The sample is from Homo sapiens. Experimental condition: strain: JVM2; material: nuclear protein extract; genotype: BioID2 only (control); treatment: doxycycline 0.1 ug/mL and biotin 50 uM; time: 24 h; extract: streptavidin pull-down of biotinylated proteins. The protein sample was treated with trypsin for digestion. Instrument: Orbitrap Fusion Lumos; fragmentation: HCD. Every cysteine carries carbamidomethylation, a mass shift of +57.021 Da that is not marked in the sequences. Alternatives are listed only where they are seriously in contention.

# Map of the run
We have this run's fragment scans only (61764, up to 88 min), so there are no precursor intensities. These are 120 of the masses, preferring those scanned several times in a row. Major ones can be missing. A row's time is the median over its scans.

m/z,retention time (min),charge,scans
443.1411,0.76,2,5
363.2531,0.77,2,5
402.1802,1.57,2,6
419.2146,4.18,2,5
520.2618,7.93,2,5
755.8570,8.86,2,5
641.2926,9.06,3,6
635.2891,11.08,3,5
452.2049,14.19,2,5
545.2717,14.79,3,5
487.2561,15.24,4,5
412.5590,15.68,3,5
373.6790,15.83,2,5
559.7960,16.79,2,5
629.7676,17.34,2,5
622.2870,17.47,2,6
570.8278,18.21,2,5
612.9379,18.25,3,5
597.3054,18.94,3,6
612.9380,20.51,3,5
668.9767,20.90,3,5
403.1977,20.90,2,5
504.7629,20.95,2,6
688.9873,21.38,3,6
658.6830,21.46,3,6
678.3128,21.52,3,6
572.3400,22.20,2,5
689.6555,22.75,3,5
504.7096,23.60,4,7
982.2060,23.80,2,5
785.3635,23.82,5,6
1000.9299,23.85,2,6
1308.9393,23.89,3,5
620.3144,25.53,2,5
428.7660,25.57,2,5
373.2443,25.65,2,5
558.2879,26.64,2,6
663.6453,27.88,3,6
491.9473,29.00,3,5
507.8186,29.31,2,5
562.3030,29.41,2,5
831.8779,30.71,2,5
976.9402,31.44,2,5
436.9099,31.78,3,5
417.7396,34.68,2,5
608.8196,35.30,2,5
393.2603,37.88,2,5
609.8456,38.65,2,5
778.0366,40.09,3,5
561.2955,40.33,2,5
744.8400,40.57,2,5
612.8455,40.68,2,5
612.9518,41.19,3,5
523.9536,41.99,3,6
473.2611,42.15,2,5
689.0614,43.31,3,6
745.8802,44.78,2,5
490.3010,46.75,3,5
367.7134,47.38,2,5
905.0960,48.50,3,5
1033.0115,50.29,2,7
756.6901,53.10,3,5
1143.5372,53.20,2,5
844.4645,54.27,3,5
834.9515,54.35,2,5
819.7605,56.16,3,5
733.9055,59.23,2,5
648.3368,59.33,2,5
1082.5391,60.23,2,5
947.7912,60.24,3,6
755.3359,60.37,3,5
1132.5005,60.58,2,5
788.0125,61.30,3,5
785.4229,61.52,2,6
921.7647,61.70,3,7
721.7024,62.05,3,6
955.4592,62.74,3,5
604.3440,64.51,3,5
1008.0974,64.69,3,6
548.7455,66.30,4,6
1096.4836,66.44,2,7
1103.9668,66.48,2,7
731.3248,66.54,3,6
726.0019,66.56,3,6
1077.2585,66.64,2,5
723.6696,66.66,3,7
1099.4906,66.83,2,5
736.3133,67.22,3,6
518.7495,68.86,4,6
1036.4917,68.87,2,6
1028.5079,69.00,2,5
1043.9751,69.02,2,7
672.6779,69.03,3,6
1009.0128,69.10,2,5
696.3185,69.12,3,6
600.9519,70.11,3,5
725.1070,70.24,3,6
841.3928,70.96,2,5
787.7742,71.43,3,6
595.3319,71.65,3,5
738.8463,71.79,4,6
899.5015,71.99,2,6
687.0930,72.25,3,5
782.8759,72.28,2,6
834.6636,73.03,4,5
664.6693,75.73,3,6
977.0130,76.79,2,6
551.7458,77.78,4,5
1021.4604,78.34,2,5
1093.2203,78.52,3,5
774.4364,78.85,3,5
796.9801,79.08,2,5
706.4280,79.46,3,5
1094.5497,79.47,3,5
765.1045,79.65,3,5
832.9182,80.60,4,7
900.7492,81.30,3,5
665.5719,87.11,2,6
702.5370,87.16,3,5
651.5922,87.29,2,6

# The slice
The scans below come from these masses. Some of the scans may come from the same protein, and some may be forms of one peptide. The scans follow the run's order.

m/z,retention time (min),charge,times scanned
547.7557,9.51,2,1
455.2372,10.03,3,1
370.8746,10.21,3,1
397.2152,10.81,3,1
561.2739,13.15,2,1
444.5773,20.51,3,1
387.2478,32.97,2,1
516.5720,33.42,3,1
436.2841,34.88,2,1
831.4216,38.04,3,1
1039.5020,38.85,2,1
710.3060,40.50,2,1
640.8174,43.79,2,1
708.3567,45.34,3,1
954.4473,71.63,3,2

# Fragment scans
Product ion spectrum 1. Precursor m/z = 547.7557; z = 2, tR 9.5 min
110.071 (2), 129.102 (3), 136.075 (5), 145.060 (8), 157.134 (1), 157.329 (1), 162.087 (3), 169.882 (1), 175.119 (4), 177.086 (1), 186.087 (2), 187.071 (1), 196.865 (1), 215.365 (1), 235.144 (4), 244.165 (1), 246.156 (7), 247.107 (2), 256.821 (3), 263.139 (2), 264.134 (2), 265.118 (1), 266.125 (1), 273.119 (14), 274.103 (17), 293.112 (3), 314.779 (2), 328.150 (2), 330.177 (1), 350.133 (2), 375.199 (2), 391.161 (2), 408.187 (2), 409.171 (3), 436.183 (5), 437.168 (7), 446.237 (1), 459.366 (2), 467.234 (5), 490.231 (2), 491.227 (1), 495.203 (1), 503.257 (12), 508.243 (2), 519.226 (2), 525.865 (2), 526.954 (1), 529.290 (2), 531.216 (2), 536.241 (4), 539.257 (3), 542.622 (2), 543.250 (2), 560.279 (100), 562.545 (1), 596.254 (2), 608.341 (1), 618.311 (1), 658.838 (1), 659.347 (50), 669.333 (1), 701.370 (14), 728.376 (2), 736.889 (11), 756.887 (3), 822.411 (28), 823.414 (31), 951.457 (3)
Candidate peptides: no confident match

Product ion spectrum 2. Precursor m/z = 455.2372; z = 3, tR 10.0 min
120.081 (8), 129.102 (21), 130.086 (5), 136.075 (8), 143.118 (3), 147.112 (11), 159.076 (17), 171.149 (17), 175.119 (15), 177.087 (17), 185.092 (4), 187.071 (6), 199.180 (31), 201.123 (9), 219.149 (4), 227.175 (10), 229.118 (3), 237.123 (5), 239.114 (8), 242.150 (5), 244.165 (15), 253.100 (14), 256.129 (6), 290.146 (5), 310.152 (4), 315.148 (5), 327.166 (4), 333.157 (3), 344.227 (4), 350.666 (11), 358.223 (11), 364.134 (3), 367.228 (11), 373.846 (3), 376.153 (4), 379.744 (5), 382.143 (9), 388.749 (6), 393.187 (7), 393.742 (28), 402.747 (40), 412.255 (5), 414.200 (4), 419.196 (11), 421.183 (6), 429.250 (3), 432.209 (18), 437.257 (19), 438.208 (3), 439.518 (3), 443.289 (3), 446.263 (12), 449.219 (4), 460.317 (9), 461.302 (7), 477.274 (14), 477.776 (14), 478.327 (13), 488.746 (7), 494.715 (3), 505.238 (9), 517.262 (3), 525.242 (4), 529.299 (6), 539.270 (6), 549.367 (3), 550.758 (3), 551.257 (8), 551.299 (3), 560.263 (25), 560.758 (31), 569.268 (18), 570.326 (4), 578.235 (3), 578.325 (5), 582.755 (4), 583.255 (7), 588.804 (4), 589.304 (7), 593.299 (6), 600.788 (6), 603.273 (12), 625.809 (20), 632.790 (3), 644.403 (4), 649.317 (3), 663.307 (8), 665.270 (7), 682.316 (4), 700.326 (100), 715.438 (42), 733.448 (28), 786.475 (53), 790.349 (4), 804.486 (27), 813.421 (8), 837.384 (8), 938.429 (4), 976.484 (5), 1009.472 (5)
Candidate peptides:
1. ILQATHPPSEDR | high
From: Lysine-specific demethylase 5A (KDM5A, P29375)
Fragment assignments: 175.119 is y1+, 199.180 is a2+, 227.175 is b2+, 290.146 is y2+, 310.152 is internal ATH, 350.666 is y6++, 438.208 is internal QATH, 505.238 is y9++, 560.263 is y10-H2O++, 560.758 is y10-NH3++, 569.268 is y10++, 603.273 is y5+, 625.809 is y11++, 682.316 is y6-H2O+, 700.326 is y6+, 837.384 is y7+, 938.429 is y8+, 1009.472 is y9+

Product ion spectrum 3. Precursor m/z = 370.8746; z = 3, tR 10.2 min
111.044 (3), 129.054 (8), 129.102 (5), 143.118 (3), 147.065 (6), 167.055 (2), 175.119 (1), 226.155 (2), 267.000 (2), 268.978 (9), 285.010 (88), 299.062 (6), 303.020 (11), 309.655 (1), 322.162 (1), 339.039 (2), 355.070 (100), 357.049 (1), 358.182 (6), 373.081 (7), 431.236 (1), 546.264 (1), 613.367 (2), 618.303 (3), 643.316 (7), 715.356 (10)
Candidate peptides:
1. VAPKPPQMSR | fairly high
From: Stromal interaction molecule 1 (STIM1, Q13586)
Fragment assignments: 143.118 is a2+, 175.119 is y1+, 309.655 is y5++, 358.182 is y6++, 618.303 is y5+, 715.356 is y6+

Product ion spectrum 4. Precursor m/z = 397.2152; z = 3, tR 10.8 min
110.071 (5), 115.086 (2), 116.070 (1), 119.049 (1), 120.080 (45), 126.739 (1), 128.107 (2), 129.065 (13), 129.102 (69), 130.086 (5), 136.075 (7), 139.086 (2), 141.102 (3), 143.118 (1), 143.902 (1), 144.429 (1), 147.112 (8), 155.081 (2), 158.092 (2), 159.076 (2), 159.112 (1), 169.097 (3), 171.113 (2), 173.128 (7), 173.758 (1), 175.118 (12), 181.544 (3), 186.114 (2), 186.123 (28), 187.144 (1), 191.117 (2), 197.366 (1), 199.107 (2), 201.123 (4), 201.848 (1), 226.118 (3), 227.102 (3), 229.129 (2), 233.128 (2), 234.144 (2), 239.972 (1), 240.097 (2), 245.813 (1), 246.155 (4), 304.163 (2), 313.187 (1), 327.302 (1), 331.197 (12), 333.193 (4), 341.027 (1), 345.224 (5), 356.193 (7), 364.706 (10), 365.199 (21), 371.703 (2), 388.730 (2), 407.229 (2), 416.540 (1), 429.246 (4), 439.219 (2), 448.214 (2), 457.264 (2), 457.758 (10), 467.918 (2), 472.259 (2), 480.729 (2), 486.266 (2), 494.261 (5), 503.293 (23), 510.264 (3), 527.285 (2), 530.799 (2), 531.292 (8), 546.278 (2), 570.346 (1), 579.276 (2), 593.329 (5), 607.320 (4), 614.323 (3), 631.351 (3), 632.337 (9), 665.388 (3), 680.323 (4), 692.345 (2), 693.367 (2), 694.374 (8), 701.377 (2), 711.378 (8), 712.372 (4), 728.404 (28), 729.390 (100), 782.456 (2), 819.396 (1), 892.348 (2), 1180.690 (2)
Candidate peptides:
1. GAFGKPQ(deam)GTVAR | high
From: Large ribosomal subunit protein uL16 (RPL10, P27635) (or a close relative)
Fragment assignments: 120.080 is immonium F, 129.065 is b2+, 143.118 is internal VA-CO, 158.092 is y1-NH3+, 159.076 is internal GT, 171.113 is internal VA, 173.128 is internal TV-CO, 175.118 is y1+, 186.123 is internal GK, 199.107 is internal PQ(deam)-CO, 201.123 is internal TV, 227.102 is internal PQ(deam), 229.129 is y2-NH3+, 246.155 is y2+, 333.193 is internal FGK, 345.224 is y3+, 356.193 is y7-H2O++, 365.199 is y7++, 429.246 is y8++, 457.758 is y9++, 486.266 is y5-NH3+, 503.293 is y5+, 531.292 is y10++, 614.323 is y6-H2O+, 632.337 is y6+, 711.378 is y7-H2O+, 712.372 is y7-NH3+, 729.390 is y7+

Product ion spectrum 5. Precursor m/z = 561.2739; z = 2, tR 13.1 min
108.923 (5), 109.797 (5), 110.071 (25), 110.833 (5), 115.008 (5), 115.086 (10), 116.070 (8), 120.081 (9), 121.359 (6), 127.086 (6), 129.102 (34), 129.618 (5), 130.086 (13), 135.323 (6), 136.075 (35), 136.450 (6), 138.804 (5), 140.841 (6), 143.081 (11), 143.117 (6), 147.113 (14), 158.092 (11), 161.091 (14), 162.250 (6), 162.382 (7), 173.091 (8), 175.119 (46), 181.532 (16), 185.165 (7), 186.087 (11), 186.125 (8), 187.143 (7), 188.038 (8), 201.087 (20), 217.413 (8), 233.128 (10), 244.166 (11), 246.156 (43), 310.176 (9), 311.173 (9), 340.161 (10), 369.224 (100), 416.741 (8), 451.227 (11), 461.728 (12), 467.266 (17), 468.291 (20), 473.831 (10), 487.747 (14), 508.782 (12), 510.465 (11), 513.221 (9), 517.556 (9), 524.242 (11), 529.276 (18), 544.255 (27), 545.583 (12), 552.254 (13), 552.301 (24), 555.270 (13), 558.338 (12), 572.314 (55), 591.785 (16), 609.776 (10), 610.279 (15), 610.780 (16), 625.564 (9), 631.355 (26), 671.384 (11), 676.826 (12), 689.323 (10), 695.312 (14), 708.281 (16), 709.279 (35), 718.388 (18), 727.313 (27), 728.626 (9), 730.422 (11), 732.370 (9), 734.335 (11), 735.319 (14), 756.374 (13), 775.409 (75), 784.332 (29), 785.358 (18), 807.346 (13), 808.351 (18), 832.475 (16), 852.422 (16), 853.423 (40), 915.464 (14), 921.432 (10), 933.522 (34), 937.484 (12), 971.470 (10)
Candidate peptides:
1. AAGM(ox)GSYVPPR | high
From: Zinc finger protein 593 (ZNF593, O00488)
Fragment assignments: 115.086 is a2+, 136.075 is immonium Y, 143.081 is b2+, 158.092 is y1-NH3+, 175.119 is y1+, 340.161 is b5-CH4SO+, 369.224 is y3+, 461.728 is y8++, 468.291 is y4+, 529.276 is parent-CH4SO++, 631.355 is y5+, 689.323 is b8-CH4SO+, 718.388 is y6+, 735.319 is b8-H2O+, 775.409 is y7+, 915.464 is y9-CH4SO+
Probably mixed in: ALEHVPNSVR, charge 2, m/z 561.31; its peaks: 451.227 is b4+, 572.314 is y5+, 671.384 is y6+, 937.484 is y8+

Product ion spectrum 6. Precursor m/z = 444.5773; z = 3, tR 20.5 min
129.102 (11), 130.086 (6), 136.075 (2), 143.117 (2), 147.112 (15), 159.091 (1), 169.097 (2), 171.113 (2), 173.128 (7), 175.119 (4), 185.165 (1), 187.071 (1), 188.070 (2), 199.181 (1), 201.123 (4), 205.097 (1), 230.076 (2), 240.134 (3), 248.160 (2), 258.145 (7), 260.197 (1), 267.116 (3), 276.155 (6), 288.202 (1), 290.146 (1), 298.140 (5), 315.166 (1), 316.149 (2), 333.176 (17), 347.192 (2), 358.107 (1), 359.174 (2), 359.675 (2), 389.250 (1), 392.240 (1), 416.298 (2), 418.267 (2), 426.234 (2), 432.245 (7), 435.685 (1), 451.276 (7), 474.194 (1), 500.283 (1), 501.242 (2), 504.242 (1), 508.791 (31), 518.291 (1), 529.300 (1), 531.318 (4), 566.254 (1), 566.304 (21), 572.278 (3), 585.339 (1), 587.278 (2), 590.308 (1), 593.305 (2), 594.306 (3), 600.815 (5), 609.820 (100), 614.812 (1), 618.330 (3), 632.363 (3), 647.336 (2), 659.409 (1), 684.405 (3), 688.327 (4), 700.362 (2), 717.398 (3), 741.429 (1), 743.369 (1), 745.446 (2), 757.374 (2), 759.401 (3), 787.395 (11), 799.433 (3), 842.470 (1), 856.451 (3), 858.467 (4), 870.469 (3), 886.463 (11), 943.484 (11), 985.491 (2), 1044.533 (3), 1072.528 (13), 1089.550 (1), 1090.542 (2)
Candidate peptides:
1. ISDDRLTVVGEK | high
From: Set1/Ash2 histone methyltransferase complex subunit ASH2 (ASH2L, Q9UBL3)
Fragment assignments: 129.102 is y1-H2O+, 130.086 is y1-NH3+, 147.112 is y1+, 173.128 is a2+, 187.071 is internal GE, 201.123 is b2+, 258.145 is y2-H2O+, 276.155 is y2+, 298.140 is b3-H2O+, 315.166 is y3-H2O+, 316.149 is b3+, 333.176 is y3+, 432.245 is y4+, 451.276 is y8++, 474.194 is internal SDDR, 508.791 is y9++, 531.318 is y5+, 566.304 is y10++, 587.278 is b5+, 593.305 is b11++, 600.815 is y11-H2O++, 609.820 is y11++, 632.363 is y6+, 700.362 is b6+, 745.446 is y7+

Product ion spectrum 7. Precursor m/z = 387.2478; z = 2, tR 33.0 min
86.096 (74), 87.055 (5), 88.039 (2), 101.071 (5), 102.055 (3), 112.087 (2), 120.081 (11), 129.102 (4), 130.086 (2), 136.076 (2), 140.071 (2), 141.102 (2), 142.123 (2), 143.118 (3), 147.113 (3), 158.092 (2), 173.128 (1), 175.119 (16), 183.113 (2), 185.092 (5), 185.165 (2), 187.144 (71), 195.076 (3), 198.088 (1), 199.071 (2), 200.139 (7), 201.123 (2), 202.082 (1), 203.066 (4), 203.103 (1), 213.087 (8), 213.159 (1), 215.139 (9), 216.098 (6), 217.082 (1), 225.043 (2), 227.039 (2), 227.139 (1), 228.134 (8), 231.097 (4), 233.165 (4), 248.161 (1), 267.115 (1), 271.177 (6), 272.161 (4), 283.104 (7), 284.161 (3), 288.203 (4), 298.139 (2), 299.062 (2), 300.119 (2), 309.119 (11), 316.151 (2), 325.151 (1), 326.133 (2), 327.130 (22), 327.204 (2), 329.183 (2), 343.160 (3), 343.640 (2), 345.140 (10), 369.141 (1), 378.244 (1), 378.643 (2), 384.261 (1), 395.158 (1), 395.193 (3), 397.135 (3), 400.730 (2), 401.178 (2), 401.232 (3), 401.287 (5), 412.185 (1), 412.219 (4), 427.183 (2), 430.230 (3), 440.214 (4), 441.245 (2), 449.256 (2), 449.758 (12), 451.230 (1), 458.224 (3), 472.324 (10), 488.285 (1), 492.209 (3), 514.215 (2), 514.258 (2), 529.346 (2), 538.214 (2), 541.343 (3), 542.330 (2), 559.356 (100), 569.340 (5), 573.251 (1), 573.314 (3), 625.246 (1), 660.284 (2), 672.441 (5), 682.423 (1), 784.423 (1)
Candidate peptides:
1. TLSAILR | high
From: Ribonuclease P protein subunit p14 (RPP14, O95059)
Fragment assignments: 86.096 is immonium L/I, 112.087 is immonium R-NH3, 158.092 is y1-NH3+, 173.128 is internal LS-CO, 175.119 is y1+, 183.113 is internal LS-H2O, 187.144 is a2+, 201.123 is internal LS, 215.139 is b2+, 271.177 is y2-NH3+, 272.161 is internal LSA, 284.161 is b3-H2O+, 288.203 is y2+, 378.244 is parent-H2O++, 384.261 is y3-NH3+, 401.287 is y3+, 472.324 is y4+, 541.343 is y5-H2O+, 542.330 is y5-NH3+, 559.356 is y5+, 672.441 is y6+

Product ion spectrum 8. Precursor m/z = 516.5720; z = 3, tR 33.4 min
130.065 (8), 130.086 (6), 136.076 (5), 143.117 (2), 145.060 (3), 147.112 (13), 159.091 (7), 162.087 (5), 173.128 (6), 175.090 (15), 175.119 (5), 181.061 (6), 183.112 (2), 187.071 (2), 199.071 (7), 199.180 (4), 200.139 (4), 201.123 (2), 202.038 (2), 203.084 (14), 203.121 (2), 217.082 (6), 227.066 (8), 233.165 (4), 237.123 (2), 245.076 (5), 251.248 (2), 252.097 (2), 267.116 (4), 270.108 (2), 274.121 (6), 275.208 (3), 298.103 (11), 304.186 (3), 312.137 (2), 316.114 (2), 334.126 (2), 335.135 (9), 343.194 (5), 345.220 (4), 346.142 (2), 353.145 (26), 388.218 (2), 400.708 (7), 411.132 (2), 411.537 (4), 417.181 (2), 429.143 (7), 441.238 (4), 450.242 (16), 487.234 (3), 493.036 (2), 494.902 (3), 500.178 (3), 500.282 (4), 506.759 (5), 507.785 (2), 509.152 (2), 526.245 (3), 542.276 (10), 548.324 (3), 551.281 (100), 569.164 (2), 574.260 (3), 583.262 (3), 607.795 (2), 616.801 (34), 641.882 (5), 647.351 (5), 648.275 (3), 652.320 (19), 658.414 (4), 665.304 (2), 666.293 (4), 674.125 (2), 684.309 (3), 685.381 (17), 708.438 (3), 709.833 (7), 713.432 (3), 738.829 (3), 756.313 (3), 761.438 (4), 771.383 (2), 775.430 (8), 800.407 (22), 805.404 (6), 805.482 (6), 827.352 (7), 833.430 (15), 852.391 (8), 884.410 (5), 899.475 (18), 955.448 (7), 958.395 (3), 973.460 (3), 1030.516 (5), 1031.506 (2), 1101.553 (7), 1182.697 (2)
Candidate peptides:
1. EDAMAMVDHCLKK | high
From: Matrin-3 (MATR3, P43243)
Fragment assignments: 130.086 is y1-NH3+, 147.112 is y1+, 175.090 is internal AM-CO, 187.071 is internal DA, 203.084 is internal AM, 217.082 is a2+, 227.066 is b2-H2O+, 245.076 is b2+, 274.121 is internal CL, 275.208 is y2+, 298.103 is b3-H2O+, 316.114 is b3+, 334.126 is internal MAM, 343.194 is y5++, 346.142 is internal MVD, 400.708 is y6++, 411.537 is y10+++, 417.181 is internal AMVD, 429.143 is b4-H2O+, 441.238 is y7-H2O++, 450.242 is y7++, 500.178 is b5-H2O+, 506.759 is y8-H2O++, 542.276 is y9-H2O++, 548.324 is y4+, 551.281 is y9++, 607.795 is y10-H2O++, 616.801 is y10++, 652.320 is y11++, 685.381 is y5+, 709.833 is y12++, 800.407 is y6+, 899.475 is y7+, 1030.516 is y8+, 1101.553 is y9+

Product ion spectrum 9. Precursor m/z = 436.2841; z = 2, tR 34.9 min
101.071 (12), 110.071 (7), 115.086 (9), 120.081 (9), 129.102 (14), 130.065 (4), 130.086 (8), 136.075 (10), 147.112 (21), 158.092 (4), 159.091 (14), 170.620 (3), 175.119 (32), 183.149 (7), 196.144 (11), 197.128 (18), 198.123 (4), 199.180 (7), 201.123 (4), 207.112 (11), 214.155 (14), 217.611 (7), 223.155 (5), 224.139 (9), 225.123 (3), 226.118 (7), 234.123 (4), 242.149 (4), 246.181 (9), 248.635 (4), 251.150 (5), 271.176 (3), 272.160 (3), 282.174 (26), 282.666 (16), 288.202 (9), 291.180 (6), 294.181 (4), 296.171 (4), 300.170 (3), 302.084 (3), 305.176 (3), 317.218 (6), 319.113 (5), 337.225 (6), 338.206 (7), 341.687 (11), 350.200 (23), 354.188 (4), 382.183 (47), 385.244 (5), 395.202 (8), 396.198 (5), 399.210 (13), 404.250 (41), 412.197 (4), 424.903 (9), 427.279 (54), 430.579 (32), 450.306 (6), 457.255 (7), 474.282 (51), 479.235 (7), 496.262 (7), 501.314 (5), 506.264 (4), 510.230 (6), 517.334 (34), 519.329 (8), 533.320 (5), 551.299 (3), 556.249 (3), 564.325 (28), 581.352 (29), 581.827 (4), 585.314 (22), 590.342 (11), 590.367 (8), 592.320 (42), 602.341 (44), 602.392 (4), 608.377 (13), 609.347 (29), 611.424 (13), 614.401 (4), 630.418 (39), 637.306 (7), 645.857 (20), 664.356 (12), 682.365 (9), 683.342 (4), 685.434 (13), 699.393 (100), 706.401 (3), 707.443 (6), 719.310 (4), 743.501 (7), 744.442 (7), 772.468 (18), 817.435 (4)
Candidate peptides:
1. QLLISAVK | high
From: Ribonuclease P protein subunit p14 (RPP14, O95059)
Fragment assignments: 101.071 is a1+, 129.102 is y1-H2O+, 130.086 is y1-NH3+, 147.112 is y1+, 214.155 is a2+, 224.139 is b2-H2O+, 225.123 is b2-NH3+, 242.149 is b2+, 246.181 is y2+, 272.160 is internal ISA, 317.218 is y3+, 337.225 is b3-H2O+, 338.206 is b3-NH3+, 385.244 is internal LISA, 404.250 is y4+, 427.279 is parent-H2O++, 450.306 is b4-H2O+, 517.334 is y5+, 608.377 is b6-H2O+, 630.418 is y6+, 707.443 is b7-H2O+, 743.501 is y7+

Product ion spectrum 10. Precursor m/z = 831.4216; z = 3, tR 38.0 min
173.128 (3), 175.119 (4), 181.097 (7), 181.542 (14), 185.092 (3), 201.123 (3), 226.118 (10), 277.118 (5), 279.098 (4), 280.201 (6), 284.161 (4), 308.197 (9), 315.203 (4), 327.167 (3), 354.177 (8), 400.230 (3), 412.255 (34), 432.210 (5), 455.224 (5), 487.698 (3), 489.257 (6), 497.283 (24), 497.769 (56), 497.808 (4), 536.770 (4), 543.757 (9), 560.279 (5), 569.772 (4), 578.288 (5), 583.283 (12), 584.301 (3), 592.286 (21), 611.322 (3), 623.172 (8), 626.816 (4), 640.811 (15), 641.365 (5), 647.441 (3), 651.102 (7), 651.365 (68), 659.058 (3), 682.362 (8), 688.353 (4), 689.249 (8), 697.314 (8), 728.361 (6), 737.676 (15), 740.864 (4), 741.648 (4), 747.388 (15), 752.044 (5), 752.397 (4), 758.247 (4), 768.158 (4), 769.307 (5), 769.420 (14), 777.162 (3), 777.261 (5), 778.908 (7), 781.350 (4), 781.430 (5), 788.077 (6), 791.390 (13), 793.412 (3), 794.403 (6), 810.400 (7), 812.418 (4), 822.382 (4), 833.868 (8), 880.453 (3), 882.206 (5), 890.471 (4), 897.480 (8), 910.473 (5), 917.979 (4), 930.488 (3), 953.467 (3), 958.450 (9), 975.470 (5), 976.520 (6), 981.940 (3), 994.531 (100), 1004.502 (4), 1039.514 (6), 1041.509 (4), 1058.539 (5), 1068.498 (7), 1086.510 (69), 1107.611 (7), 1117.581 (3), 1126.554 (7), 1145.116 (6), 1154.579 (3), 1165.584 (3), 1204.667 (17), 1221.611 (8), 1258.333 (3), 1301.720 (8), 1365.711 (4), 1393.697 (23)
Candidate peptides:
1. TVPQTN(deam)GLLSPQQSEEVANPPQR with an M+1 precursor | fairly high
From: Eomesodermin homolog (EOMES, O95936)
Fragment assignments: 173.128 is a2+, 175.119 is y1+, 201.123 is b2+, 400.230 is y3+, 497.283 is y4+, 611.322 is y5+, 682.362 is y6+, 781.430 is y7+, 794.403 is b8-H2O+, 812.418 is b8+, 910.473 is y8+, 1039.514 is y9+, 1126.554 is y10+, 1365.711 is b13+

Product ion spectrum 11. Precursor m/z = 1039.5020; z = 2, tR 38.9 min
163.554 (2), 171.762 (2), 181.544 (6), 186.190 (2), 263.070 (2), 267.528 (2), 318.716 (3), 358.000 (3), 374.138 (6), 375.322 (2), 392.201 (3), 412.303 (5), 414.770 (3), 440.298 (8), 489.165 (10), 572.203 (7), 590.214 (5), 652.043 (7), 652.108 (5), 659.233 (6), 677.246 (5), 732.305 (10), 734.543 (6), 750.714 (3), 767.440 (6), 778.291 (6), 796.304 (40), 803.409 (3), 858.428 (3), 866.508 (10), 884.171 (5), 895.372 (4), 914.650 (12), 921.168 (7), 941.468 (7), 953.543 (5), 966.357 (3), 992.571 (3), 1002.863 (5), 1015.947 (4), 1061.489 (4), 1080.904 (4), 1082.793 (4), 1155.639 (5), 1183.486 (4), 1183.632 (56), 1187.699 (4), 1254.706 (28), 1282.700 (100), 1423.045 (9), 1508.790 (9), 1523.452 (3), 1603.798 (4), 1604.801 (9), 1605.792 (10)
Candidate peptides:
1. RLAVPTEVSTEVPEM(ox)DTST | fairly high
From: Zinc finger protein 593 (ZNF593, O00488)
Fragment assignments: 263.070 is internal M(ox)D, 374.138 is internal PEM(ox), 412.303 is a4+, 440.298 is b4+, 489.165 is internal PEM(ox)D, 590.214 is internal PEM(ox)DT, 677.246 is internal PEM(ox)DTS, 732.305 is y7-CH4SO+, 767.440 is b7+, 778.291 is y7-H2O+, 796.304 is y7+, 866.508 is b8+, 895.372 is y8+, 953.543 is b9+, 1155.639 is a11+, 1183.632 is b11+, 1254.706 is a12+, 1282.700 is b12+, 1508.790 is b14+

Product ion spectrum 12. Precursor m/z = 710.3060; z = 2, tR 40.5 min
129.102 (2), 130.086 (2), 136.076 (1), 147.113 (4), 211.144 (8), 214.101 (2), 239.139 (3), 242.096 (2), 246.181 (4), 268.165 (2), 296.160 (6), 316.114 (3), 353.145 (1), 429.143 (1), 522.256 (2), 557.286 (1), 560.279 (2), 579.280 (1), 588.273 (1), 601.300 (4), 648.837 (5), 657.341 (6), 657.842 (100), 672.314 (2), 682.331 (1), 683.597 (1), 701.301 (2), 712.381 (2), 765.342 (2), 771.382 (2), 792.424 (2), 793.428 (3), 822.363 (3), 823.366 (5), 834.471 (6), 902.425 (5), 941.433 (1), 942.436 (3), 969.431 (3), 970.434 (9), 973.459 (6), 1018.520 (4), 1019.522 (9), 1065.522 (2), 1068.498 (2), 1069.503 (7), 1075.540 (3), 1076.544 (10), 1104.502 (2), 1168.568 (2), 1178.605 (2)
Against scan 8, this peptide measures about 128.10 Da lighter. The peaks in common include that scan's b3+ and y1+. Moved by the same mass: scan 8's y5+ to 557.286 (y4+ here), y6+ to 672.314 (y5+ here), y7+ to 771.382 (y6+ here), y8+ to 902.425 (y7+ here), y9+ to 973.459 (y8+ here).
Candidate peptides:
1. EDAMAMVDHCLK | fairly high
From: Matrin-3 (MATR3, P43243)
Fragment assignments: 129.102 is y1-H2O+, 130.086 is y1-NH3+, 147.113 is y1+, 316.114 is b3+, 429.143 is b4-H2O+, 557.286 is y4+, 588.273 is y10++, 672.314 is y5+, 701.301 is parent-H2O++, 771.382 is y6+, 902.425 is y7+, 973.459 is y8+, 1104.502 is y9+

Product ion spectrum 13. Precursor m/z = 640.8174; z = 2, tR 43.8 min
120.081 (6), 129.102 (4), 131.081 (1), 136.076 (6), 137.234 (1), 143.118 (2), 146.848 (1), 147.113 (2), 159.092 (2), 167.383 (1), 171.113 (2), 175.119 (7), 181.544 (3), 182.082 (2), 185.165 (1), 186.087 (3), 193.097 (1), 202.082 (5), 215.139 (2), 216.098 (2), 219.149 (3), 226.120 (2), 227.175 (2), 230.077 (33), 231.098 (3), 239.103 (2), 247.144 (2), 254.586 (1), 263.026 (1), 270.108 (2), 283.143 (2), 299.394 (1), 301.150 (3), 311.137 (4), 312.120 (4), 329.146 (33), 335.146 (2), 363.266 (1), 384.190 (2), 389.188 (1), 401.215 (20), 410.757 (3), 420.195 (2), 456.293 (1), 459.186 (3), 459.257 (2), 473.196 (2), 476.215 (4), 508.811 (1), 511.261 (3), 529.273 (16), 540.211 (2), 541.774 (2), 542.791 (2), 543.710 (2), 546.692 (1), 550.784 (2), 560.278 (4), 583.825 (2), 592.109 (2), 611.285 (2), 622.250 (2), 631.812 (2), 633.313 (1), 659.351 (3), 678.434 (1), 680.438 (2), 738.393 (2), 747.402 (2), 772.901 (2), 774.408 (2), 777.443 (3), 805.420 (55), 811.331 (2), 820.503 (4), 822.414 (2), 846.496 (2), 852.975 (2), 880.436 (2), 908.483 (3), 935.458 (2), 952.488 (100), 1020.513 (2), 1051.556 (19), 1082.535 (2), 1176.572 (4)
Candidate peptides:
1. NDVFYLQPER | high
From: Zinc finger MYM-type protein 3 (ZMYM3, Q14202) (or a close relative)
Fragment assignments: 120.081 is immonium F, 136.076 is immonium Y, 175.119 is y1+, 202.082 is a2+, 219.149 is internal VF-CO, 226.120 is internal QP, 230.077 is b2+, 247.144 is internal VF, 301.150 is a3+, 311.137 is b3-H2O+, 312.120 is b3-NH3+, 329.146 is b3+, 384.190 is y3-NH3+, 401.215 is y3+, 459.186 is b4-NH3+, 476.215 is b4+, 511.261 is y4-H2O+, 529.273 is y4+, 622.250 is b5-NH3+, 631.812 is parent-H2O++, 805.420 is y6+, 935.458 is y7-NH3+, 952.488 is y7+, 1051.556 is y8+

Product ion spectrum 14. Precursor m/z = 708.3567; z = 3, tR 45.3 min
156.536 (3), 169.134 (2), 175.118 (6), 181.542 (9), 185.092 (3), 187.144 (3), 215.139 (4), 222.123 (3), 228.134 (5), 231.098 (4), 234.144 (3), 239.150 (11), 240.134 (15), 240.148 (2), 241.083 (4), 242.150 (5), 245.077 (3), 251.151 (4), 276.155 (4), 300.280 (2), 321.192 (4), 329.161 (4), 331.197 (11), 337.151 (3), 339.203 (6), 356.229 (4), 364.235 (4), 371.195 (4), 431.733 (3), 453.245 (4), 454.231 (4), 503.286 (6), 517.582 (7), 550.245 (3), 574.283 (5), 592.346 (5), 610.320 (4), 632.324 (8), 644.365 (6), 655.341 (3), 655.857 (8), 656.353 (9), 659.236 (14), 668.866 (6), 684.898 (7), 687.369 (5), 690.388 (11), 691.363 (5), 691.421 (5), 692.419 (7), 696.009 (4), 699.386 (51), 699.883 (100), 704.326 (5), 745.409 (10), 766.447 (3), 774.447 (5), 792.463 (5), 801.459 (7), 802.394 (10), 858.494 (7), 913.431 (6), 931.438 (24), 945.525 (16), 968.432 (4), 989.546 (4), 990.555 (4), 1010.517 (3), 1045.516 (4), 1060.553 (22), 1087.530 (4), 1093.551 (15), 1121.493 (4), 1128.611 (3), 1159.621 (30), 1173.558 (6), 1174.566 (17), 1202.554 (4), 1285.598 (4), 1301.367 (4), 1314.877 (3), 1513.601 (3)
Candidate peptides:
1. LHIVEVTEDGVEDLNEPSK | high
From: Eomesodermin homolog (EOMES, O95936)
Fragment assignments: 234.144 is y2+, 251.151 is b2+, 331.197 is y3+, 364.235 is b3+, 574.283 is y5+, 592.346 is b5+, 687.369 is y6+, 691.421 is b6+, 774.447 is b7-H2O+, 792.463 is b7+, 802.394 is y7+, 913.431 is y8-H2O+, 931.438 is y8+, 1087.530 is y10+, 1093.551 is b10+, 1202.554 is y11+

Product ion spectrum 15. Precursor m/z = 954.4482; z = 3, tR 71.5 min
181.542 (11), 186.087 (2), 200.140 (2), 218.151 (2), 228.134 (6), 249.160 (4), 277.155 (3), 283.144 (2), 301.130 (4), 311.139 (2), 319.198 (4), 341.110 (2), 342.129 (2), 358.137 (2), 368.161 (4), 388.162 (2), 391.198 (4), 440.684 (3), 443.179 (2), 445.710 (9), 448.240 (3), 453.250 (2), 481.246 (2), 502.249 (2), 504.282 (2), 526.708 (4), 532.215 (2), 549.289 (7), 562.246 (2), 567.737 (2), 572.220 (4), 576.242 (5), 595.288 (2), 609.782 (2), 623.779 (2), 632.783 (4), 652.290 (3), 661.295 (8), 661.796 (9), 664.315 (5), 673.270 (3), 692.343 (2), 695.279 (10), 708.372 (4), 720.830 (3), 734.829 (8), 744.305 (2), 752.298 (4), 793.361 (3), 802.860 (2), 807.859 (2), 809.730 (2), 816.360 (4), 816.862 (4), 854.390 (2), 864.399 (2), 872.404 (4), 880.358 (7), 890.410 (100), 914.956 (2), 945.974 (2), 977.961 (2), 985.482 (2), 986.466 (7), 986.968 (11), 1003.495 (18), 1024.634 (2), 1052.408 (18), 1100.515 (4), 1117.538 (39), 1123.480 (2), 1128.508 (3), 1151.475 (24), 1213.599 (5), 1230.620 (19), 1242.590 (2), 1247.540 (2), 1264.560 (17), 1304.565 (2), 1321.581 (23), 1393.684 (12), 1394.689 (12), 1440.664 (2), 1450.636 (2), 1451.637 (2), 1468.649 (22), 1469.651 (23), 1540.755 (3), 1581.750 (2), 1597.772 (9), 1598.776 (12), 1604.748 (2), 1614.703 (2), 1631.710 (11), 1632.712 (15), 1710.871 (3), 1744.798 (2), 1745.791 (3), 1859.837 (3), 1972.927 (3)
Candidate peptides:
1. HYSSGYGQGDVLGFYINLPEDTETAK | high
From: Set1/Ash2 histone methyltransferase complex subunit ASH2 (ASH2L, Q9UBL3)
Fragment assignments: 186.087 is internal GQ, 200.140 is y2-H2O+, 218.151 is y2+, 228.134 is internal IN, 249.160 is internal YI-CO, 277.155 is internal YI, 283.144 is internal FY-CO, 301.130 is b2+, 311.139 is internal FY, 319.198 is y3+, 342.129 is internal PED, 358.137 is internal GQGD, 368.161 is internal GFY, 388.162 is b3+, 391.198 is internal YIN, 440.684 is b8++, 443.179 is internal PEDT, 445.710 is y8++, 448.240 is y4+, 481.246 is internal LGFY, 502.249 is y9++, 504.282 is internal YINL, 526.708 is b10++, 532.215 is b5+, 549.289 is y5+, 572.220 is internal PEDTE, 576.242 is b11++, 623.779 is b12-H2O++, 632.783 is b12++, 652.290 is b13-H2O++, 661.295 is b13++, 661.796 is b13++ isotope, 664.315 is y6+, 673.270 is internal PEDTET, 695.279 is b6+, 734.829 is b14++, 752.298 is b7+, 793.361 is y7+, 816.360 is b15++, 816.862 is b15++ isotope, 872.404 is y8-H2O+, 880.358 is b8+, 890.410 is y8+, 977.961 is b18-NH3++, 985.482 is y9-H2O+, 986.466 is b18++, 986.968 is b18++ isotope, 1003.495 is y9+, 1052.408 is b10+, 1100.515 is y10-NH3+, 1117.538 is y10+, 1123.480 is a11+, 1151.475 is b11+, 1213.599 is y11-NH3+, 1230.620 is y11+, 1247.540 is b12-NH3+, 1264.560 is b12+, 1304.565 is b13-NH3+, 1321.581 is b13+, 1393.684 is y12+, 1394.689 is y12+ isotope, 1440.664 is a14+, 1450.636 is b14-H2O+, 1451.637 is b14-NH3+, 1468.649 is b14+, 1469.651 is b14+ isotope, 1540.755 is y13+, 1597.772 is y14+, 1598.776 is y14+ isotope, 1631.710 is b15+, 1632.712 is b15+ isotope, 1710.871 is y15+, 1744.798 is b16+, 1745.791 is b16+ isotope

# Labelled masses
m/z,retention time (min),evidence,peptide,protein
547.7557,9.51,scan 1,unknown,-
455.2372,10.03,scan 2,ILQATHPPSEDR,KDM5A
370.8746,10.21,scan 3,VAPKPPQMSR,STIM1
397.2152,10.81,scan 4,GAFGKPQ(deam)GTVAR,RPL10 (or a close relative)
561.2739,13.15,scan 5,AAGM(ox)GSYVPPR,ZNF593
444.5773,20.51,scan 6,ISDDRLTVVGEK,ASH2L
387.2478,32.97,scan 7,TLSAILR,RPP14
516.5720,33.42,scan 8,EDAMAMVDHCLKK,MATR3
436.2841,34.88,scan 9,QLLISAVK,RPP14
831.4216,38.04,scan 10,TVPQTN(deam)GLLSPQQSEEVANPPQR with an M+1 precursor,EOMES
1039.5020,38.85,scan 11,RLAVPTEVSTEVPEM(ox)DTST,ZNF593
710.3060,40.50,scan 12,EDAMAMVDHCLK,MATR3
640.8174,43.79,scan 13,NDVFYLQPER,ZMYM3 (or a close relative)
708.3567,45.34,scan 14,LHIVEVTEDGVEDLNEPSK,EOMES
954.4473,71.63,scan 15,HYSSGYGQGDVLGFYINLPEDTETAK,ASH2L

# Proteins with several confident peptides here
- Scans 5 and 11: 2 peptides of Zinc finger protein 593 (ZNF593, O00488). These scans cover residues 105-134 of its 134 residues.
- Scans 6 and 15: 2 peptides of Set1/Ash2 histone methyltransferase complex subunit ASH2 (ASH2L, Q9UBL3). These scans cover residues 394-405 and 475-500 of its 628 residues.
- Scans 7 and 9: 2 peptides of Ribonuclease P protein subunit p14 (RPP14, O95059). These scans cover residues 42-49 and 70-76 of its 124 residues.
- Scans 8 and 12: 2 peptides of Matrin-3 (MATR3, P43243). These scans cover residues 543-555 of its 847 residues.
- Scans 10 and 14: 2 peptides of Eomesodermin homolog (EOMES, O95936). These scans cover residues 400-418 and 495-517 of its 686 residues.